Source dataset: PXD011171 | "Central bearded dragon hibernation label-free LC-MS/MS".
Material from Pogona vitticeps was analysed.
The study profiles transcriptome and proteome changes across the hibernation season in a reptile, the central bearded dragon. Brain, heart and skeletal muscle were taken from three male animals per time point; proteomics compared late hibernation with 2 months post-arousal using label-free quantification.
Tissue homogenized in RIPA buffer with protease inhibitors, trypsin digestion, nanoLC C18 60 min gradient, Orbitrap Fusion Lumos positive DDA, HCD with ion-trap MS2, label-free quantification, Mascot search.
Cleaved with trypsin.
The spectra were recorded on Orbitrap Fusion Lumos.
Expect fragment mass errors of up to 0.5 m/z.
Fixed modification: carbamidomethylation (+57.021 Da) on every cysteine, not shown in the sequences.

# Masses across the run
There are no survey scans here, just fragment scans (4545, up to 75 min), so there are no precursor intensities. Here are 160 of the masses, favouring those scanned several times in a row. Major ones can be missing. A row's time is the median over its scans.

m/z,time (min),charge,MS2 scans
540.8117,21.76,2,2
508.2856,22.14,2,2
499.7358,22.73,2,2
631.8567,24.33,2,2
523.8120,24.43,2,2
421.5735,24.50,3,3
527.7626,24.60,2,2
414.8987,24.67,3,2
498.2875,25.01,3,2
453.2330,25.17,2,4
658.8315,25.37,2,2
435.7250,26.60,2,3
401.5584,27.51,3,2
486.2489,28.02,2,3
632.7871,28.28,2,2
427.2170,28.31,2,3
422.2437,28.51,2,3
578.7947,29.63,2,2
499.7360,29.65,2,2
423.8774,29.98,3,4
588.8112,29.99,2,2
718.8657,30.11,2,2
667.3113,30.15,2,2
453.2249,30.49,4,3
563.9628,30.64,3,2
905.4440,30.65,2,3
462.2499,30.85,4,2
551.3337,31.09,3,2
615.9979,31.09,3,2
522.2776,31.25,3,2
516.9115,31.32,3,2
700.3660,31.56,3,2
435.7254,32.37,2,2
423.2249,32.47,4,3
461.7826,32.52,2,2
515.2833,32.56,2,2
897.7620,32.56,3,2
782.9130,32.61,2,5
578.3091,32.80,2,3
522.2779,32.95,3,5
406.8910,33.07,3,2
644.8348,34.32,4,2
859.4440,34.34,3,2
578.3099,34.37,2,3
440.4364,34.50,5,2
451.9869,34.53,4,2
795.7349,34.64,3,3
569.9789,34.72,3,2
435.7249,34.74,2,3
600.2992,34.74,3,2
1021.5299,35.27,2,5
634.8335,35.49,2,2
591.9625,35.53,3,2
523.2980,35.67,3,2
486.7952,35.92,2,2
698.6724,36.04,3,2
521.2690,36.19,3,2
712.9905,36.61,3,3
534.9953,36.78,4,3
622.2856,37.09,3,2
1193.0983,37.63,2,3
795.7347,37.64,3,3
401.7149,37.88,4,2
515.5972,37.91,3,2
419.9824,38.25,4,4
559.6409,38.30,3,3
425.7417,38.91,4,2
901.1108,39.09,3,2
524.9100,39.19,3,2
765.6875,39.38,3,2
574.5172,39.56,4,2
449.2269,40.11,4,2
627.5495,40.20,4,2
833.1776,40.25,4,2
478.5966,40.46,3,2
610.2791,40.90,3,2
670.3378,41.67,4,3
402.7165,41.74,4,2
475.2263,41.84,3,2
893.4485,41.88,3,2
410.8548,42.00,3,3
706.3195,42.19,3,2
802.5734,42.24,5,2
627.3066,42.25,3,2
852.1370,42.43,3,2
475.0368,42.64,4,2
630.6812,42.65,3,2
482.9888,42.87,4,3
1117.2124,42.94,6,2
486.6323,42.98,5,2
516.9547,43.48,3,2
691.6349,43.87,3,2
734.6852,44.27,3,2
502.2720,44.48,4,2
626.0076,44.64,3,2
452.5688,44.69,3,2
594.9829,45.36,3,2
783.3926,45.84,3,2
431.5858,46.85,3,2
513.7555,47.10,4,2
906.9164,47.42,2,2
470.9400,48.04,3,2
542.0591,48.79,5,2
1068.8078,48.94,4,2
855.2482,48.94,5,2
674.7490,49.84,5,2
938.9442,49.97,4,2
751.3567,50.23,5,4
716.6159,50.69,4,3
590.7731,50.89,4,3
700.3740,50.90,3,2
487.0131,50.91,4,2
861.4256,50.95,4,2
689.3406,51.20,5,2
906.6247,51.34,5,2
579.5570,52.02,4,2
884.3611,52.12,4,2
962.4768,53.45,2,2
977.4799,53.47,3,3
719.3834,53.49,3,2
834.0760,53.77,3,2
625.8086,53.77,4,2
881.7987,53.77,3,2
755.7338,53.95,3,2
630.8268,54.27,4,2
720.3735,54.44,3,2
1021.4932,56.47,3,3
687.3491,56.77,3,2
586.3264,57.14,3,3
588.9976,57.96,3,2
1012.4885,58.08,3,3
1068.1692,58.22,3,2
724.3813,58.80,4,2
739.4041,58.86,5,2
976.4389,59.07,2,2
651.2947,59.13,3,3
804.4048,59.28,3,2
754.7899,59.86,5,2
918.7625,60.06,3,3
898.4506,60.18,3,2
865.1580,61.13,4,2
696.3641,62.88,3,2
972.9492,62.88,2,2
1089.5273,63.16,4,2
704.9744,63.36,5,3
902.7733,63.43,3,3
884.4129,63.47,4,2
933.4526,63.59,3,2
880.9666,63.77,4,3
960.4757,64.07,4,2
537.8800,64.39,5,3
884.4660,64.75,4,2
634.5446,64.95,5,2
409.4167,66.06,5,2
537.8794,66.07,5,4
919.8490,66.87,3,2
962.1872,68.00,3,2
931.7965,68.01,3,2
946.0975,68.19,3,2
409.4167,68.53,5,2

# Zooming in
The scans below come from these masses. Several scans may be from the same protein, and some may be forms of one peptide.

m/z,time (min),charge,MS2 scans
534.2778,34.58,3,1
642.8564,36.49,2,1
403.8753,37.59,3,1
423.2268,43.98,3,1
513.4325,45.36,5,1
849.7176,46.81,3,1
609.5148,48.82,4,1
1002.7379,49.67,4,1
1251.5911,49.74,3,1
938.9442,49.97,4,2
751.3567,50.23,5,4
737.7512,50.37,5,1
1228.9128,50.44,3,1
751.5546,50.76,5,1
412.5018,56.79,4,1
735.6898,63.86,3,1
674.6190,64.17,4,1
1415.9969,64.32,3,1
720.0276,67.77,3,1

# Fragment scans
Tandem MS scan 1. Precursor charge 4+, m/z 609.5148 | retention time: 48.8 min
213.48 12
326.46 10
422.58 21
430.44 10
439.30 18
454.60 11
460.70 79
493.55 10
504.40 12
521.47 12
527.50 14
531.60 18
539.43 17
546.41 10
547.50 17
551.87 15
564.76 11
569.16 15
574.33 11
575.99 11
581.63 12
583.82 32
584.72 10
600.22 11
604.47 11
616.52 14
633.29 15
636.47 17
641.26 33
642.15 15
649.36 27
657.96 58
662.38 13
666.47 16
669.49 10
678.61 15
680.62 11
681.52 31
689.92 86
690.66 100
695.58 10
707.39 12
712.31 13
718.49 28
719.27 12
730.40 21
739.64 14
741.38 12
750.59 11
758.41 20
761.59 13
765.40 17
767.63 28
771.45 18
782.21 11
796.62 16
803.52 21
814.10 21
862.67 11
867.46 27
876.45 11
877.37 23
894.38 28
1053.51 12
Assignment: NFCVEDEYPDLSVHNNHM[Oxidation]AK
Confidence: firm, 99%
From: creatine kinase (CKB, A0A6J0V223)
Annotation: y6 730.40; y7 867.46; y9 1053.51; y10++ 583.82; y11++ 641.26; y12++ 689.92; y12+++ 460.70; y13++ 771.45; b6 765.40; b7 894.38; b7-NH3 877.37

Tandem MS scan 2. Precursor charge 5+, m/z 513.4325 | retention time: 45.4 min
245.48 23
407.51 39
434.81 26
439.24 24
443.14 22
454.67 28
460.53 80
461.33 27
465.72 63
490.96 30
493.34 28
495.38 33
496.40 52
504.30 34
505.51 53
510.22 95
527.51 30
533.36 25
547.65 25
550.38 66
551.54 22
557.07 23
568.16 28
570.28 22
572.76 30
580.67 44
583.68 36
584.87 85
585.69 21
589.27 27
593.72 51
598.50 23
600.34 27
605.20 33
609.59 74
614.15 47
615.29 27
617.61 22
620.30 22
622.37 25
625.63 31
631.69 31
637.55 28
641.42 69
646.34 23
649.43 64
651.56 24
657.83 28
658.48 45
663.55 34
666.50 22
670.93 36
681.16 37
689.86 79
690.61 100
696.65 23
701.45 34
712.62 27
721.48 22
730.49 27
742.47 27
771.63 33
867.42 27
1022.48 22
Against scan 1, the neutral mass is about 128.10 Da heavier. The peaks in common include scan 1's y6, y7, y10++, y11++, y12++, y12+++ and y13++. Moved by the same mass: scan 1's b7 to 1022.48 (b8 here).
Assignment: KNFCVEDEYPDLSVHNNHM[Oxidation]AK
Confidence: good, 90%
From: creatine kinase (CKB, A0A6J0V223)
Annotation: y6 730.49; y7 867.42; y9++ 527.51; y10++ 583.68; y11++ 641.42; y12++ 689.86; y12+++ 460.53; y13++ 771.63; b4 550.38; b5 649.43; b8 1022.48; precursor-H2O^5 510.22; b4 isotope 551.54

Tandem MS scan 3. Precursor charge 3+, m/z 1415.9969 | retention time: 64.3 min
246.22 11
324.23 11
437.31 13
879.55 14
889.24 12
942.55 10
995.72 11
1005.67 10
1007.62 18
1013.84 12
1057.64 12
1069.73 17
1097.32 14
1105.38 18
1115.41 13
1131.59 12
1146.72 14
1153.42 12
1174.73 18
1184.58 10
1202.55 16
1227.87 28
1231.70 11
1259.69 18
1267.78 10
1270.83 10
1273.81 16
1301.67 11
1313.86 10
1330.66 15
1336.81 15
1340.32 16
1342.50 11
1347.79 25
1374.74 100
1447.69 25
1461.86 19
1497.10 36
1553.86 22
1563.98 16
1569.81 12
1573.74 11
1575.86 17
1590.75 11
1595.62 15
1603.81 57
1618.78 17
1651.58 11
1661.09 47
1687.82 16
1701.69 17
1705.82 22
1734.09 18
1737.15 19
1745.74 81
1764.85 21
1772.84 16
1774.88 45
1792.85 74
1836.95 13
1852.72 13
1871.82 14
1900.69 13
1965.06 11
Assignment: TSEDAFEPLRIDPFSSPPELPDVMKPQDSSSSANEQAVQ
Confidence: good, 90%
From: Elongin-B (ELOB, A0A6J0V035)
Annotation: y2 246.22; y14 1447.69; y15 1575.86; y23++ 1227.87; y32++ 1734.09; y36++ 1965.06; b10 1146.72; b11 1259.69; b12 1374.74; b14 1618.78; b15 1705.82; b16 1792.85; b20++ 1115.41; b23++ 1270.83; b30+++ 1105.38; b34++ 1836.95; b15-H2O 1687.82; b16-H2O 1774.88; a11 1231.70; a16 1764.85; y34++ or b17-H2O 1871.82

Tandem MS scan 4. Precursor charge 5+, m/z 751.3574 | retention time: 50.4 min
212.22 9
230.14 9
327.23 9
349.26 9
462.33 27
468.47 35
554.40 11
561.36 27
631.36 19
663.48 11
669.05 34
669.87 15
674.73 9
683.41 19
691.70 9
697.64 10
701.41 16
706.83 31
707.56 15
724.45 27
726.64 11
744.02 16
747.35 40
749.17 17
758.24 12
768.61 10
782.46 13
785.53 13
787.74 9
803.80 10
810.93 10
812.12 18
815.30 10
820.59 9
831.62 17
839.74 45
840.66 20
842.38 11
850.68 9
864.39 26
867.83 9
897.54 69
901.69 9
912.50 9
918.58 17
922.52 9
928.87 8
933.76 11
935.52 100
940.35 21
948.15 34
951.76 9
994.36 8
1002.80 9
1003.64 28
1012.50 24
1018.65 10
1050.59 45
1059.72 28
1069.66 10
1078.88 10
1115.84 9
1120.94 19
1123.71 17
Assignment: HGGYKPSDQHKTDLNPDNLQGGDDLDPNYVLSSR
Confidence: firm, 99%
From: creatine kinase (CKB, A0A6J0V223)
Annotation: y3 349.26; y4 462.33; y5 561.36; y6 724.45; y8 935.52; y8++ 468.47; y9 1050.59; b8 842.38; b10++ 554.40; b15++ 839.74; b19++ 1059.72; b19+++ 706.83; b20++ 1123.71; b12++ or b18+++ 669.05

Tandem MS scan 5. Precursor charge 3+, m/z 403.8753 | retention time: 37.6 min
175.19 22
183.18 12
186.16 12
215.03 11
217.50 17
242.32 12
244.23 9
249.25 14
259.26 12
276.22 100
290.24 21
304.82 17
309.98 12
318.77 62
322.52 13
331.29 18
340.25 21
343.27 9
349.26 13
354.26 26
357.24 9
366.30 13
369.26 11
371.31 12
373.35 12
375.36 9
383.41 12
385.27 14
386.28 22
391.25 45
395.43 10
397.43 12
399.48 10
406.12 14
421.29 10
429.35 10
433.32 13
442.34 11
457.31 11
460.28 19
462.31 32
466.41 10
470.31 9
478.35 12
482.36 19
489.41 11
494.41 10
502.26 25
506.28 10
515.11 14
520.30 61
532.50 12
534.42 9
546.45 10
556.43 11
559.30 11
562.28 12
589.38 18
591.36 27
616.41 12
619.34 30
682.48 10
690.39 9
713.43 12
Assignment: GKYIEVEDTR
Confidence: firm, 99%
From: Aquaporin-4 (AQP4, A0A6J0SY62)
Annotation: y1 175.19; y2 276.22; y3 391.25; y4 520.30; y5 619.34; b2 186.16; b3 349.26; b4 462.31; b5 591.36; b6 690.39; y4-H2O 502.26

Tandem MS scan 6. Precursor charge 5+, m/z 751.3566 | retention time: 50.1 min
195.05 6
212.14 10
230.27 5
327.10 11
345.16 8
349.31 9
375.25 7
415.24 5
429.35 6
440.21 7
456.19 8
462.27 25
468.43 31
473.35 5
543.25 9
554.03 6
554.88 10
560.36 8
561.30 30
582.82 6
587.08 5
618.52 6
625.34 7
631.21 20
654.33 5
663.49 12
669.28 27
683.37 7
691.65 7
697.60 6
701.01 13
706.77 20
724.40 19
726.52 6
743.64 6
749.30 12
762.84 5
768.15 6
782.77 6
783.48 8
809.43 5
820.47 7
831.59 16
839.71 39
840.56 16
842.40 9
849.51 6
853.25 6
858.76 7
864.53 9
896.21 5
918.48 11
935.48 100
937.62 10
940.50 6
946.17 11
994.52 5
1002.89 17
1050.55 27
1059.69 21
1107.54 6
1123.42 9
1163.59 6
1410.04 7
The same precursor as scan 4 and at about the same time. Recurring here: that scan's b20++, y3, y4, y5, y6, y8, y8++ and y9.
Assignment: HGGYKPSDQHKTDLNPDNLQGGDDLDPNYVLSSR
Confidence: firm, 99%
From: creatine kinase (CKB, A0A6J0V223)
Annotation: y3 349.31; y4 462.27; y5 561.30; y6 724.40; y8 935.48; y8++ 468.43; y9 1050.55; y10 1163.59; b2 195.05; b4 415.24; b5 543.25; b8 842.40; b10 1107.54; b11++ 618.52; b15++ 839.71; b17++ 946.17; b17+++ 631.21; b18++ 1002.89; b19++ 1059.69; b19+++ 706.77; b20++ 1123.42; y7-H2O 820.47; y8-NH3 918.48; b18+++ or b12++ 669.28

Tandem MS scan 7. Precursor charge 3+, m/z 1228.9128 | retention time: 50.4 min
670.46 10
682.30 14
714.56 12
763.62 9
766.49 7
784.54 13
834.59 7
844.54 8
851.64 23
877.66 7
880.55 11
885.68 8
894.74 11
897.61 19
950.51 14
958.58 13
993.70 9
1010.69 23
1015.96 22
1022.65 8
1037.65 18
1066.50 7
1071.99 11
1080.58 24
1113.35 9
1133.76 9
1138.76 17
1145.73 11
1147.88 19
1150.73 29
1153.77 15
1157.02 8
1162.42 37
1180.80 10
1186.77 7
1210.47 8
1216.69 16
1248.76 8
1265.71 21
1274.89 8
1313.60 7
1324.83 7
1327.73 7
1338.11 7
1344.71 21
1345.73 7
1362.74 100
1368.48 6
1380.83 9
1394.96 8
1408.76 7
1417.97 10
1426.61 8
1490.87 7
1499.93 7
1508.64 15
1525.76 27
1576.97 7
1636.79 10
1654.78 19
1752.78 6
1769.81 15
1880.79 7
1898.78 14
Assignment: PFSNSHNLLKKNFCVEDEYPDLSVHNNHMAK
Confidence: firm, 99%
From: creatine kinase (CKB, A0A6J0V223)
Annotation: y6 714.56; y7 851.64; y8 950.51; y9 1037.65; y10 1150.73; y11 1265.71; y12 1362.74; y13 1525.76; y14 1654.78; y16 1898.78; y22++ 1338.11; y23++ 1394.96; y25++ 1508.64; y26++ 1576.97; y29+++ 1147.88; b6 670.46; b7 784.54; b8 897.61; b9 1010.69; b10 1138.76; b12 1380.83; b14++ 844.54; b16++ 958.58; b17++ 1015.96; b18++ 1080.58; b19++ 1162.42; b22++ 1324.83; b23++ 1368.48; b24++ 1417.97; y7-NH3 834.59; y10-NH3 1133.76; y12-H2O 1344.71; y14-H2O 1636.79; b7-H2O 766.49; b8-NH3 880.55; b9-NH3 993.70; b24-H2O++ 1408.76; y12++ or b12-H2O++ 682.30; b18-H2O++ or b18-NH3++ 1071.99; y20++ or b20++ 1210.47; y15 or b30++ 1769.81

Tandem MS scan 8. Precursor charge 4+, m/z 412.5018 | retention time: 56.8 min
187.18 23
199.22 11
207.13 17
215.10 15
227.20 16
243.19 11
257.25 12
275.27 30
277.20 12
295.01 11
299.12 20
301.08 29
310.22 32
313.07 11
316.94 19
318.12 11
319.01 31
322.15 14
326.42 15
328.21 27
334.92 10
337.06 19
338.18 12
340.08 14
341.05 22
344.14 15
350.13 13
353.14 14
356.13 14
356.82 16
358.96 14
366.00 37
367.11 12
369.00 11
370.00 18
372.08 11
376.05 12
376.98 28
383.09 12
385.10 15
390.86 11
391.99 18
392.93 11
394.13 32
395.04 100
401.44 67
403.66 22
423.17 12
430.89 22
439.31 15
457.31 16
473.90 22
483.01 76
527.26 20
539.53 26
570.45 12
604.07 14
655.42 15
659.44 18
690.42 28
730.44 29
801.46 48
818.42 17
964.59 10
Assignment: ILTLELYAALRDKK
Confidence: firm, 99%
From: creatine kinase (CKB, A0A6J0V223)
Annotation: y2 275.27; y5 659.44; y6 730.44; y6++ 366.00; y7 801.46; y7++ 401.44; y8 964.59; y8++ 483.01; y9++ 539.53; y10++ 604.07; b2 227.20; b3 328.21; b5 570.45; b3-H2O 310.22; a2 199.22

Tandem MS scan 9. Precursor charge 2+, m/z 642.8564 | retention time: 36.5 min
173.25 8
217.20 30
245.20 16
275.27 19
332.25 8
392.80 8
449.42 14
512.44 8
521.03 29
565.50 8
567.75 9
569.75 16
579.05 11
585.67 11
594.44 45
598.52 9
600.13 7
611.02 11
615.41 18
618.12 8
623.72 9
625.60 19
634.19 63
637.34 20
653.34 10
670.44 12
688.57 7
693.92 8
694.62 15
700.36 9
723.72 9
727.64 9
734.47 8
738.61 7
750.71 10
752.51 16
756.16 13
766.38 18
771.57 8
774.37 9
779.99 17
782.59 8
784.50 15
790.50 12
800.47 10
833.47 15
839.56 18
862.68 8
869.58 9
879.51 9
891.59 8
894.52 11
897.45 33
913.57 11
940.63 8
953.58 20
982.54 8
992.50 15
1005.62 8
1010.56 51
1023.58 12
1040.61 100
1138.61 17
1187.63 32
Compared with scan 7, this peptide measures about 2400.02 Da lighter. Recurring here: scan 7's b6, b7, b8, b9 and b10.
Assignment: PFSNSHNLLKK
Confidence: firm, 99%
From: creatine kinase (CKB, A0A6J0V223)
Annotation: y2 275.27; y5 615.41; y6 752.51; y7 839.56; y8 953.58; y9 1040.61; y9++ 521.03; y10 1187.63; y10++ 594.44; b2 245.20; b3 332.25; b6 670.44; b7 784.50; b7++ 392.80; b8 897.45; b8++ 449.42; b9 1010.56; b10 1138.61; y6-H2O 734.47; y9-NH3 1023.58; b6-NH3 653.34; b7-H2O 766.38; b8-H2O 879.51; b9-H2O 992.50; a2 217.20; a9 982.54; precursor-H2O++ 634.19

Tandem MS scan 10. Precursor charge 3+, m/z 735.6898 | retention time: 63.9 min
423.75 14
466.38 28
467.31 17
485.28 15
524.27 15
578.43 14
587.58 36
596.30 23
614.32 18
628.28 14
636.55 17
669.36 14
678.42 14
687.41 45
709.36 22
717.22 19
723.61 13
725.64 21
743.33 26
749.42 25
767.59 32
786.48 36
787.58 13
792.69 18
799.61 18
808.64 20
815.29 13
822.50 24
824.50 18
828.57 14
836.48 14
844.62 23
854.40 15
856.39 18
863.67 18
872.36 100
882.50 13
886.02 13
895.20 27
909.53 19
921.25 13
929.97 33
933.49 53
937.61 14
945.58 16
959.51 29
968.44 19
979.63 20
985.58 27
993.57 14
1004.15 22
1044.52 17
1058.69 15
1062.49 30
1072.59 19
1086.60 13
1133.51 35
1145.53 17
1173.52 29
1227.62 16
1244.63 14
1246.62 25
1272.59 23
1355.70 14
Assignment: YAEDRNPLLAEFVYEYGR
Confidence: firm, 99%
From: Alpha-fetoprotein-like (LOC110089944, A0A6J0VBV7)
Annotation: y4 524.27; y5 687.41; y6 786.48; y7 933.49; y8 1062.49; y9 1133.51; y10 1246.62; b6 749.42; b7++ 423.75; b8 959.51; b9 1072.59; b11 1272.59; y5-H2O 669.36; y6 isotope 787.58

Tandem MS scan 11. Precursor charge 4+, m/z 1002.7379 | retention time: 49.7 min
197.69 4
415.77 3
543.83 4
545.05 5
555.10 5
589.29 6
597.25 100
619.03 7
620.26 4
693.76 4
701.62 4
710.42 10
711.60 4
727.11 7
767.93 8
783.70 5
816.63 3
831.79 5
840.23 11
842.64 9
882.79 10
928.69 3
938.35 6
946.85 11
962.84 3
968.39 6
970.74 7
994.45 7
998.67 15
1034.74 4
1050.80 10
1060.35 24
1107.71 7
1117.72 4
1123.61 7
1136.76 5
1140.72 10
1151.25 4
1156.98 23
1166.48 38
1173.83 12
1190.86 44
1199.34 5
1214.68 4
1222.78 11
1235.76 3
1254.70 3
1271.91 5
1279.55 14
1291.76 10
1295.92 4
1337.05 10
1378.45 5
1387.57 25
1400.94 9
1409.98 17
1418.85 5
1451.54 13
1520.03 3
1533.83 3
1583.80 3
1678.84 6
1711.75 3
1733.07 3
Relative to scan 4, the neutral mass is about 255.17 Da heavier. Shared peaks include that scan's b8, b15++ and b20++. Shifted by that mass: scan 4's y5 to 816.63 (y7 here), y8 to 1190.86 (y10 here).
Assignment: HGGYKPSDQHKTDLNPDNLQGGDDLDPNYVLSSRVR
Confidence: good, 90%
From: creatine kinase (CKB, A0A6J0V223)
Annotation: y7 816.63; y10 1190.86; y12 1418.85; y13 1533.83; y22++ 1222.78; y23++ 1279.55; y24++ 1337.05; y25++ 1387.57; y26++ 1451.54; y27++ 1520.03; b8 842.64; b9 970.74; b10 1107.71; b11 1235.76; b15 1678.84; b15++ 840.23; b20++ 1123.61; b24++ 1295.92; b26++ 1409.98; y10-NH3 1173.83; y21-H2O++ 1156.98; y25-H2O++ 1378.45; y12-H2O or b26-H2O++ 1400.94; precursor-H2O++++ 998.67

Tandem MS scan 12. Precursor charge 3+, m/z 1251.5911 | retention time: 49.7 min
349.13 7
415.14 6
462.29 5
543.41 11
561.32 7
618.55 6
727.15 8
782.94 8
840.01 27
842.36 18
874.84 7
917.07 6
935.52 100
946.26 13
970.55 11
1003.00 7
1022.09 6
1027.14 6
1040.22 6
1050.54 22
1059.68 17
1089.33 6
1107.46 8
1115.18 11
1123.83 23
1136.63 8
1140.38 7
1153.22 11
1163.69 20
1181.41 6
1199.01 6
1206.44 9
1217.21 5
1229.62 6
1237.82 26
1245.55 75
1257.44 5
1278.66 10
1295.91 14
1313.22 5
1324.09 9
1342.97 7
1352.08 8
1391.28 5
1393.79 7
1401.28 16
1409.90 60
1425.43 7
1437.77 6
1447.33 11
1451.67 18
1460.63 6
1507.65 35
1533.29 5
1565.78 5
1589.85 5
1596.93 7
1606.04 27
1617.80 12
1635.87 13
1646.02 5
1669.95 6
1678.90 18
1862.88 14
The same neutral mass as scan 4, in a different charge state. The peaks in common include scan 4's b15++, b19++, b20++, y3, y4, y5, y8 and y9.
Assignment: HGGYKPSDQHKTDLNPDNLQGGDDLDPNYVLSSR
Confidence: firm, 99%
From: creatine kinase (CKB, A0A6J0V223)
Annotation: y3 349.13; y4 462.29; y5 561.32; y8 935.52; y9 1050.54; y10 1163.69; y11 1278.66; y12 1393.79; y14 1507.65; y15 1635.87; y17 1862.88; y24++ 1324.09; y29++ 1606.04; y30++ 1669.95; b4 415.14; b8 842.36; b9 970.55; b10 1107.46; b11++ 618.55; b13 1451.67; b14++ 782.94; b15 1678.90; b15++ 840.01; b17++ 946.26; b18++ 1003.00; b19++ 1059.68; b20++ 1123.83; b24++ 1295.91; b25++ 1352.08; b26++ 1409.90; y15-H2O 1617.80; y26-H2O++ 1447.33; b5 or y5-H2O 543.41; precursor-H2O+++ 1245.55

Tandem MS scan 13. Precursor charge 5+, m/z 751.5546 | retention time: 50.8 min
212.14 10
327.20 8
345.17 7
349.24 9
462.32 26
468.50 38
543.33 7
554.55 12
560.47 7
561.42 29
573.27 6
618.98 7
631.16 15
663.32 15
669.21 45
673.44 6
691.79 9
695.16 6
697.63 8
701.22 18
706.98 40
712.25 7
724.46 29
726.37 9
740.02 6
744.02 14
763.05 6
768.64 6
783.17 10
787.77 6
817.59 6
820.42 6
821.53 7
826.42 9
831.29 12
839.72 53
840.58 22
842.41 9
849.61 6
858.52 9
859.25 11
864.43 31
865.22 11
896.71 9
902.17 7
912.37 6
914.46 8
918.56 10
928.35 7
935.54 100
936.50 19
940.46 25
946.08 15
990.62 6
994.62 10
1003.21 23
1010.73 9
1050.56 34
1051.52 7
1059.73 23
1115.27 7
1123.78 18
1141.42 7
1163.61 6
Assignment: HGGYKPSDQHKTDLNPDNLQGGDDLDPNYVLSSR via the M+1 peak
Confidence: speculative, 25%
Close rivals: HGGYKPSDQHKTDLNPDN[Deamidated]LQGGDDLDPNYVLSSR - speculative, 25%; HGGYKPSDQHKTDLNPDNLQ[Deamidated]GGDDLDPNYVLSSR - speculative, 15%; HGGYKPSDQHKTDLN[Deamidated]PDNLQGGDDLDPNYVLSSR - speculative, 10%
From: creatine kinase (CKB, A0A6J0V223), if the peptide is right
Annotation for the leading candidate: y3 349.24; y4 462.32; y5 561.42; y6 724.46; y8 935.54; y8++ 468.50; y9 1050.56; y10 1163.61; b8 842.41; b10++ 554.55; b14++ 783.17; b15++ 839.72; b17++ 946.08; b18++ 1003.21; b19++ 1059.73; b19+++ 706.98; b20++ 1123.78; b24+++ 864.43; b26+++ 940.46; b28+++ 1010.73; y7-NH3 821.53; y8-NH3 918.56; b18+++ or b12++ 669.21; y8 isotope 936.50; y9 isotope 1051.52

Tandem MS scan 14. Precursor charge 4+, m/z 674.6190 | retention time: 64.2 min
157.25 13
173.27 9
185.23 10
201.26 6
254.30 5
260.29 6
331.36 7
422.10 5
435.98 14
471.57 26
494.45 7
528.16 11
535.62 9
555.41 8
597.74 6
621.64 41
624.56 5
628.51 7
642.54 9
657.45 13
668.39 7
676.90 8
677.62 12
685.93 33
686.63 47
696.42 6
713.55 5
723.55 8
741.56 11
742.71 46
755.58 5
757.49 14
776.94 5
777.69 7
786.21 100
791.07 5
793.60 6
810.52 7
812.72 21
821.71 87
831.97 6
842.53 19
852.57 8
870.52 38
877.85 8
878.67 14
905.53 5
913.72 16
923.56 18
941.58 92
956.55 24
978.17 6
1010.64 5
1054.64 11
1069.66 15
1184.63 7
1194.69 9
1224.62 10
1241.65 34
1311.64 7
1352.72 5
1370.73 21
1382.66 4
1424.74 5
Assignment: AIEKLSVEALASLEGDLNGKYYALK
Confidence: firm, 99%
From: creatine kinase (CKB, A0A6J0V223)
Annotation: y2 260.29; y3 331.36; y4 494.45; y5 657.45; y7 842.53; y8 956.55; y9 1069.66; y9++ 535.62; y10 1184.63; y11 1241.65; y11++ 621.64; y12 1370.73; y12++ 685.93; y13++ 742.71; y14++ 786.21; y15++ 821.71; y17++ 913.72; y18++ 978.17; b2 185.23; b5 555.41; b6 642.54; b7 741.56; b8++ 435.98; b9 941.58; b9++ 471.57; b10 1054.64; b10++ 528.16; y11-NH3 1224.62; y12-H2O 1352.72; y12-H2O++ 676.90; y14-H2O++ 776.94; b7-H2O 723.55; b8-H2O 852.57; b9-H2O 923.56; b12-H2O 1194.69; a2 157.25; a7 713.55; b8 or b17++ 870.52

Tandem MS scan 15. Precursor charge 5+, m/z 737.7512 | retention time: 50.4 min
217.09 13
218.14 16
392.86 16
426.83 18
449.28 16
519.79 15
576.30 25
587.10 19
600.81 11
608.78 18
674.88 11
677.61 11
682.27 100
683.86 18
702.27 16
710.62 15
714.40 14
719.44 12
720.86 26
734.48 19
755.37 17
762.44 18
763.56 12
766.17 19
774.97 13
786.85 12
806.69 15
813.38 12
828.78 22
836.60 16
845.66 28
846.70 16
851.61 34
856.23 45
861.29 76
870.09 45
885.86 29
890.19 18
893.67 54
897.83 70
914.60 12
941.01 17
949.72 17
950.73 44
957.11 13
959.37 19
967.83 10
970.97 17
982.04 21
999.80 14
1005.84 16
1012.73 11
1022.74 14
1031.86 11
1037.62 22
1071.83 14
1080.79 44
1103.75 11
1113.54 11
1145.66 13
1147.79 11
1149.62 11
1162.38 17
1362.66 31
Same neutral mass as scan 7, in a different charge state and at about the same time. The peaks in common include that scan's b8, b18++, b19++, y6, y7, y8, y9 and y12.
Assignment: PFSNSHNLLKKNFCVEDEYPDLSVHNNHMAK
Confidence: firm, 99%
From: creatine kinase (CKB, A0A6J0V223)
Annotation: y2 218.14; y6 714.40; y7 851.61; y8 950.73; y9 1037.62; y12 1362.66; y17++ 999.80; b7++ 392.86; b8 897.83; b18++ 1080.79; b19++ 1162.38; y12++ or b12-H2O++ 682.27; y15++ or b15-NH3++ 885.86; precursor-H2O^5 734.48

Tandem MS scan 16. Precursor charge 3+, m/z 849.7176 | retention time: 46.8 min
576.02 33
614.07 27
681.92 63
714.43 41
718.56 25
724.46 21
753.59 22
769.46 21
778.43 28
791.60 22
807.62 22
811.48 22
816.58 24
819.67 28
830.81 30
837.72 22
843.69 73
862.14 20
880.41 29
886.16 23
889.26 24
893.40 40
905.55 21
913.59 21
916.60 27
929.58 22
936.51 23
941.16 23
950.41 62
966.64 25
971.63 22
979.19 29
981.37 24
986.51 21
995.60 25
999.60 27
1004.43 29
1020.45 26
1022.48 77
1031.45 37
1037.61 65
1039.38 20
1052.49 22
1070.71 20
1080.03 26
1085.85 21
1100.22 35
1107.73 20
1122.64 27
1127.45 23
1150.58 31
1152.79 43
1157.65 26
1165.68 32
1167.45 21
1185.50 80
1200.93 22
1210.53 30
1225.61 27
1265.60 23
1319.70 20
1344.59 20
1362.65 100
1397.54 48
Relative to scan 2, this peptide measures about 16.00 Da lighter. Shared peaks include scan 2's b8. Moved by the same mass, divided by the ion's charge: that scan's y6 to 714.43, y10++ to 576.02, y12++ to 681.92.
Assignment: KNFCVEDEYPDLSVHNNHMAK
Confidence: firm, 99%
From: creatine kinase (CKB, A0A6J0V223)
Annotation: y6 714.43; y8 950.41; y9 1037.61; y10 1150.58; y10++ 576.02; y11 1265.60; y12 1362.65; y12++ 681.92; y17++ 999.60; y19++ 1152.79; b6 778.43; b7 893.40; b8 1022.48; b9 1185.50; b11 1397.54; b17++ 1031.45; b18++ 1100.22; b19++ 1165.68; y9-NH3 1020.45; b8-H2O 1004.43; b9-H2O 1167.45; precursor-H2O+++ 843.69

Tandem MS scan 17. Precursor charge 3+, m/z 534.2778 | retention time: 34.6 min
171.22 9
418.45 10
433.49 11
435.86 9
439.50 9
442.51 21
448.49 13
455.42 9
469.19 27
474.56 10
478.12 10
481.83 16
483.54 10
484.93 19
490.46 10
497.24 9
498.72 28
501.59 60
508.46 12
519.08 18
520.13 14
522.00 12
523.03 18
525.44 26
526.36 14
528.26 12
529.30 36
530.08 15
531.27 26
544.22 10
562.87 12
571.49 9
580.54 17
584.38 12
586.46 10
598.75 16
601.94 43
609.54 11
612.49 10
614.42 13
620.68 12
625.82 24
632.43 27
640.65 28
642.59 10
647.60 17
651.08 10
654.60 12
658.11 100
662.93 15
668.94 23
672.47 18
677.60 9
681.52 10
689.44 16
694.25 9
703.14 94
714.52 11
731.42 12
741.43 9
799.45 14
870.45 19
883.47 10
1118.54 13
Assignment: TGKPVEEEVVDKDR
Confidence: firm, 99%
From: Septin-2 (LOC110085354, A0A6J0UPD1)
Annotation: y5 632.43; y6 731.42; y9 1118.54; y10++ 609.54; y11++ 658.11; y12+++ 481.83; b6 612.49; b7 741.43; b8 870.45; b8++ 435.86

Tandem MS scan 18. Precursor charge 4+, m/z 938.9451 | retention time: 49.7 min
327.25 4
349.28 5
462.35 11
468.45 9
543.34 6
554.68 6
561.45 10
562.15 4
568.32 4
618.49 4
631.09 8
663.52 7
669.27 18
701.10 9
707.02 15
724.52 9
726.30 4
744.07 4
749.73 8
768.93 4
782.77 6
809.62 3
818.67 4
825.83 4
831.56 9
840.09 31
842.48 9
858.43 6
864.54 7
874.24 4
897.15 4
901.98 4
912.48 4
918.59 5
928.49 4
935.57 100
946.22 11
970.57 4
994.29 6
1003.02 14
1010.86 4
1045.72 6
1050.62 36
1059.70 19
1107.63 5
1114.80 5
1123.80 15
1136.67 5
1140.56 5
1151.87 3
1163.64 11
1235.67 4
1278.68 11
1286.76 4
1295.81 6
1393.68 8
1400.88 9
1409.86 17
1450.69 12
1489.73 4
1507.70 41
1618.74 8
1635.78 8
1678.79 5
The same neutral mass as scan 12, in a different charge state and at about the same time. The peaks in common include that scan's y5, y8, y9, y10, y11, y12, y14 and y15.
Assignment: HGGYKPSDQHKTDLNPDNLQGGDDLDPNYVLSSR
Confidence: firm, 99%
From: creatine kinase (CKB, A0A6J0V223)
Annotation: y3 349.28; y4 462.35; y5 561.45; y6 724.52; y8 935.57; y8++ 468.45; y9 1050.62; y10 1163.64; y11 1278.68; y12 1393.68; y13 1450.69; y14 1507.70; y15 1635.78; y15++ 818.67; b5 543.34; b8 842.48; b9 970.57; b10 1107.63; b11 1235.67; b11++ 618.49; b15 1678.79; b15++ 840.09; b17++ 946.22; b18++ 1003.02; b19++ 1059.70; b19+++ 707.02; b20++ 1123.80; b24++ 1295.81; b26++ 1409.86; y8-NH3 918.59; y14-H2O 1489.73; y15-NH3 1618.74; b24-H2O++ 1286.76; b26-H2O++ 1400.88; b18+++ or b12++ 669.27

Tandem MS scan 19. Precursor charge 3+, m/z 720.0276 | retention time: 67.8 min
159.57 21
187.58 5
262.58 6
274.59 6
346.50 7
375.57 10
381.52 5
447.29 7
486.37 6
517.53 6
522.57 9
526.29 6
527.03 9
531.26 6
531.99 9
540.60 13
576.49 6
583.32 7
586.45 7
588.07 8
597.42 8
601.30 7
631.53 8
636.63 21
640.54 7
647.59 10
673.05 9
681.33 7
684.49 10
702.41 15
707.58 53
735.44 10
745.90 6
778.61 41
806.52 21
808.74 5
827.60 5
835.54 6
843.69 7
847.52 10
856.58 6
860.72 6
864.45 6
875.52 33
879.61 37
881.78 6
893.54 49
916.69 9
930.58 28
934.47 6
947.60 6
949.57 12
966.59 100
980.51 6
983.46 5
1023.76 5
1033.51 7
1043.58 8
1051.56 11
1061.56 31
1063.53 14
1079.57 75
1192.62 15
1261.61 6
Assignment: VGSHPEGAASWLSTAANFLSR
Confidence: firm, 99%
From: Armadillo repeat-containing protein 1 (ARMC1, A0A6J0V3P3)
Annotation: y3 375.57; y4 522.57; y5 636.63; y6 707.58; y7 778.61; y8 879.61; y9 966.59; b8 735.44; b9 806.52; b10 893.54; b10++ 447.29; b12 1192.62; b13++ 640.54; b10-H2O 875.52; b11-H2O 1061.56; b12-H2O++ 588.07; b13-H2O++ 631.53; y10++ or b11++ 540.60; b11 or y10 1079.57

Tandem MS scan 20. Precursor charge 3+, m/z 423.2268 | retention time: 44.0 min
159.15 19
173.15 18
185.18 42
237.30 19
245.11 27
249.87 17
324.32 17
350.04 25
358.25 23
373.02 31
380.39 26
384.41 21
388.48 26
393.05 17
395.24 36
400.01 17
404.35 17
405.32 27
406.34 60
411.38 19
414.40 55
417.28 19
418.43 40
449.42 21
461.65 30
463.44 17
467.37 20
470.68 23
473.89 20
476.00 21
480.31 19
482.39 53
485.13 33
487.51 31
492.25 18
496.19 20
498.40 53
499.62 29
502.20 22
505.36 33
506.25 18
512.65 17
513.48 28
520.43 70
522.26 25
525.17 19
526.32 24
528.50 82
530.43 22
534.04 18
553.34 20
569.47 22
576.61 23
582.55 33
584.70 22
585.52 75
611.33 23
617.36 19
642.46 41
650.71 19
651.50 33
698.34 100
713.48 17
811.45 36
Assignment: VLDEISEHGIR
Confidence: firm, 99%
From: Septin-2 (LOC110085354, A0A6J0UPD1)
Annotation: y4 482.39; y5 611.33; y6 698.34; y6++ 350.04; y7 811.45; y7++ 406.34; y8++ 470.68; y9++ 528.50; a2 185.18; precursor-H2O+++ 417.28

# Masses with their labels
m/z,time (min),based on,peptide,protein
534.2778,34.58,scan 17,TGKPVEEEVVDKDR,Septin-2 (A0A6J0UPD1)
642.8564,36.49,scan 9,PFSNSHNLLKK,CKB
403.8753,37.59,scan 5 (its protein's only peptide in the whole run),GKYIEVEDTR,AQP4 (rests on one peptide)
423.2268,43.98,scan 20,VLDEISEHGIR,Septin-2 (A0A6J0UPD1)
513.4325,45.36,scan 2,KNFCVEDEYPDLSVHNNHM[Oxidation]AK,CKB
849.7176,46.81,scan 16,KNFCVEDEYPDLSVHNNHMAK,CKB
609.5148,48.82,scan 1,NFCVEDEYPDLSVHNNHM[Oxidation]AK,CKB
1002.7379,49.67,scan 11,HGGYKPSDQHKTDLNPDNLQGGDDLDPNYVLSSRVR,CKB
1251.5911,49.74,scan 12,HGGYKPSDQHKTDLNPDNLQGGDDLDPNYVLSSR,CKB
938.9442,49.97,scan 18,HGGYKPSDQHKTDLNPDNLQGGDDLDPNYVLSSR,CKB
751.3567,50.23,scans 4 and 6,HGGYKPSDQHKTDLNPDNLQGGDDLDPNYVLSSR,CKB
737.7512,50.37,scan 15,PFSNSHNLLKKNFCVEDEYPDLSVHNNHMAK,CKB
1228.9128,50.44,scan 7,PFSNSHNLLKKNFCVEDEYPDLSVHNNHMAK,CKB
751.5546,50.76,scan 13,HGGYKPSDQHKTDLNPDNLQGGDDLDPNYVLSSR via the M+1 peak (only a guess),"CKB, if the peptide is right"
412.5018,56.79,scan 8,ILTLELYAALRDKK,CKB
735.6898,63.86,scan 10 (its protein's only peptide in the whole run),YAEDRNPLLAEFVYEYGR,Alpha-fetoprotein-like (A0A6J0VBV7) (rests on one peptide)
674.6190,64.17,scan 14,AIEKLSVEALASLEGDLNGKYYALK,CKB
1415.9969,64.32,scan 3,TSEDAFEPLRIDPFSSPPELPDVMKPQDSSSSANEQAVQ,ELOB
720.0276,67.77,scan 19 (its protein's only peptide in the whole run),VGSHPEGAASWLSTAANFLSR,ARMC1 (rests on one peptide)

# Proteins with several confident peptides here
- Scans 1, 2, 4, 6, 7, 8, 9, 11, 12, 14, 15, 16 and 18: 8 peptides of creatine kinase (CKB, A0A6J0V223). These scans cover residues 2-46, 97-132 and 153-177 of its 381 residues. Scan 13 may belong here too.
- Scans 17 and 20: 2 peptides of Septin-2 (LOC110085354, A0A6J0UPD1). These scans cover residues 198-208 and 306-319 of its 349 residues.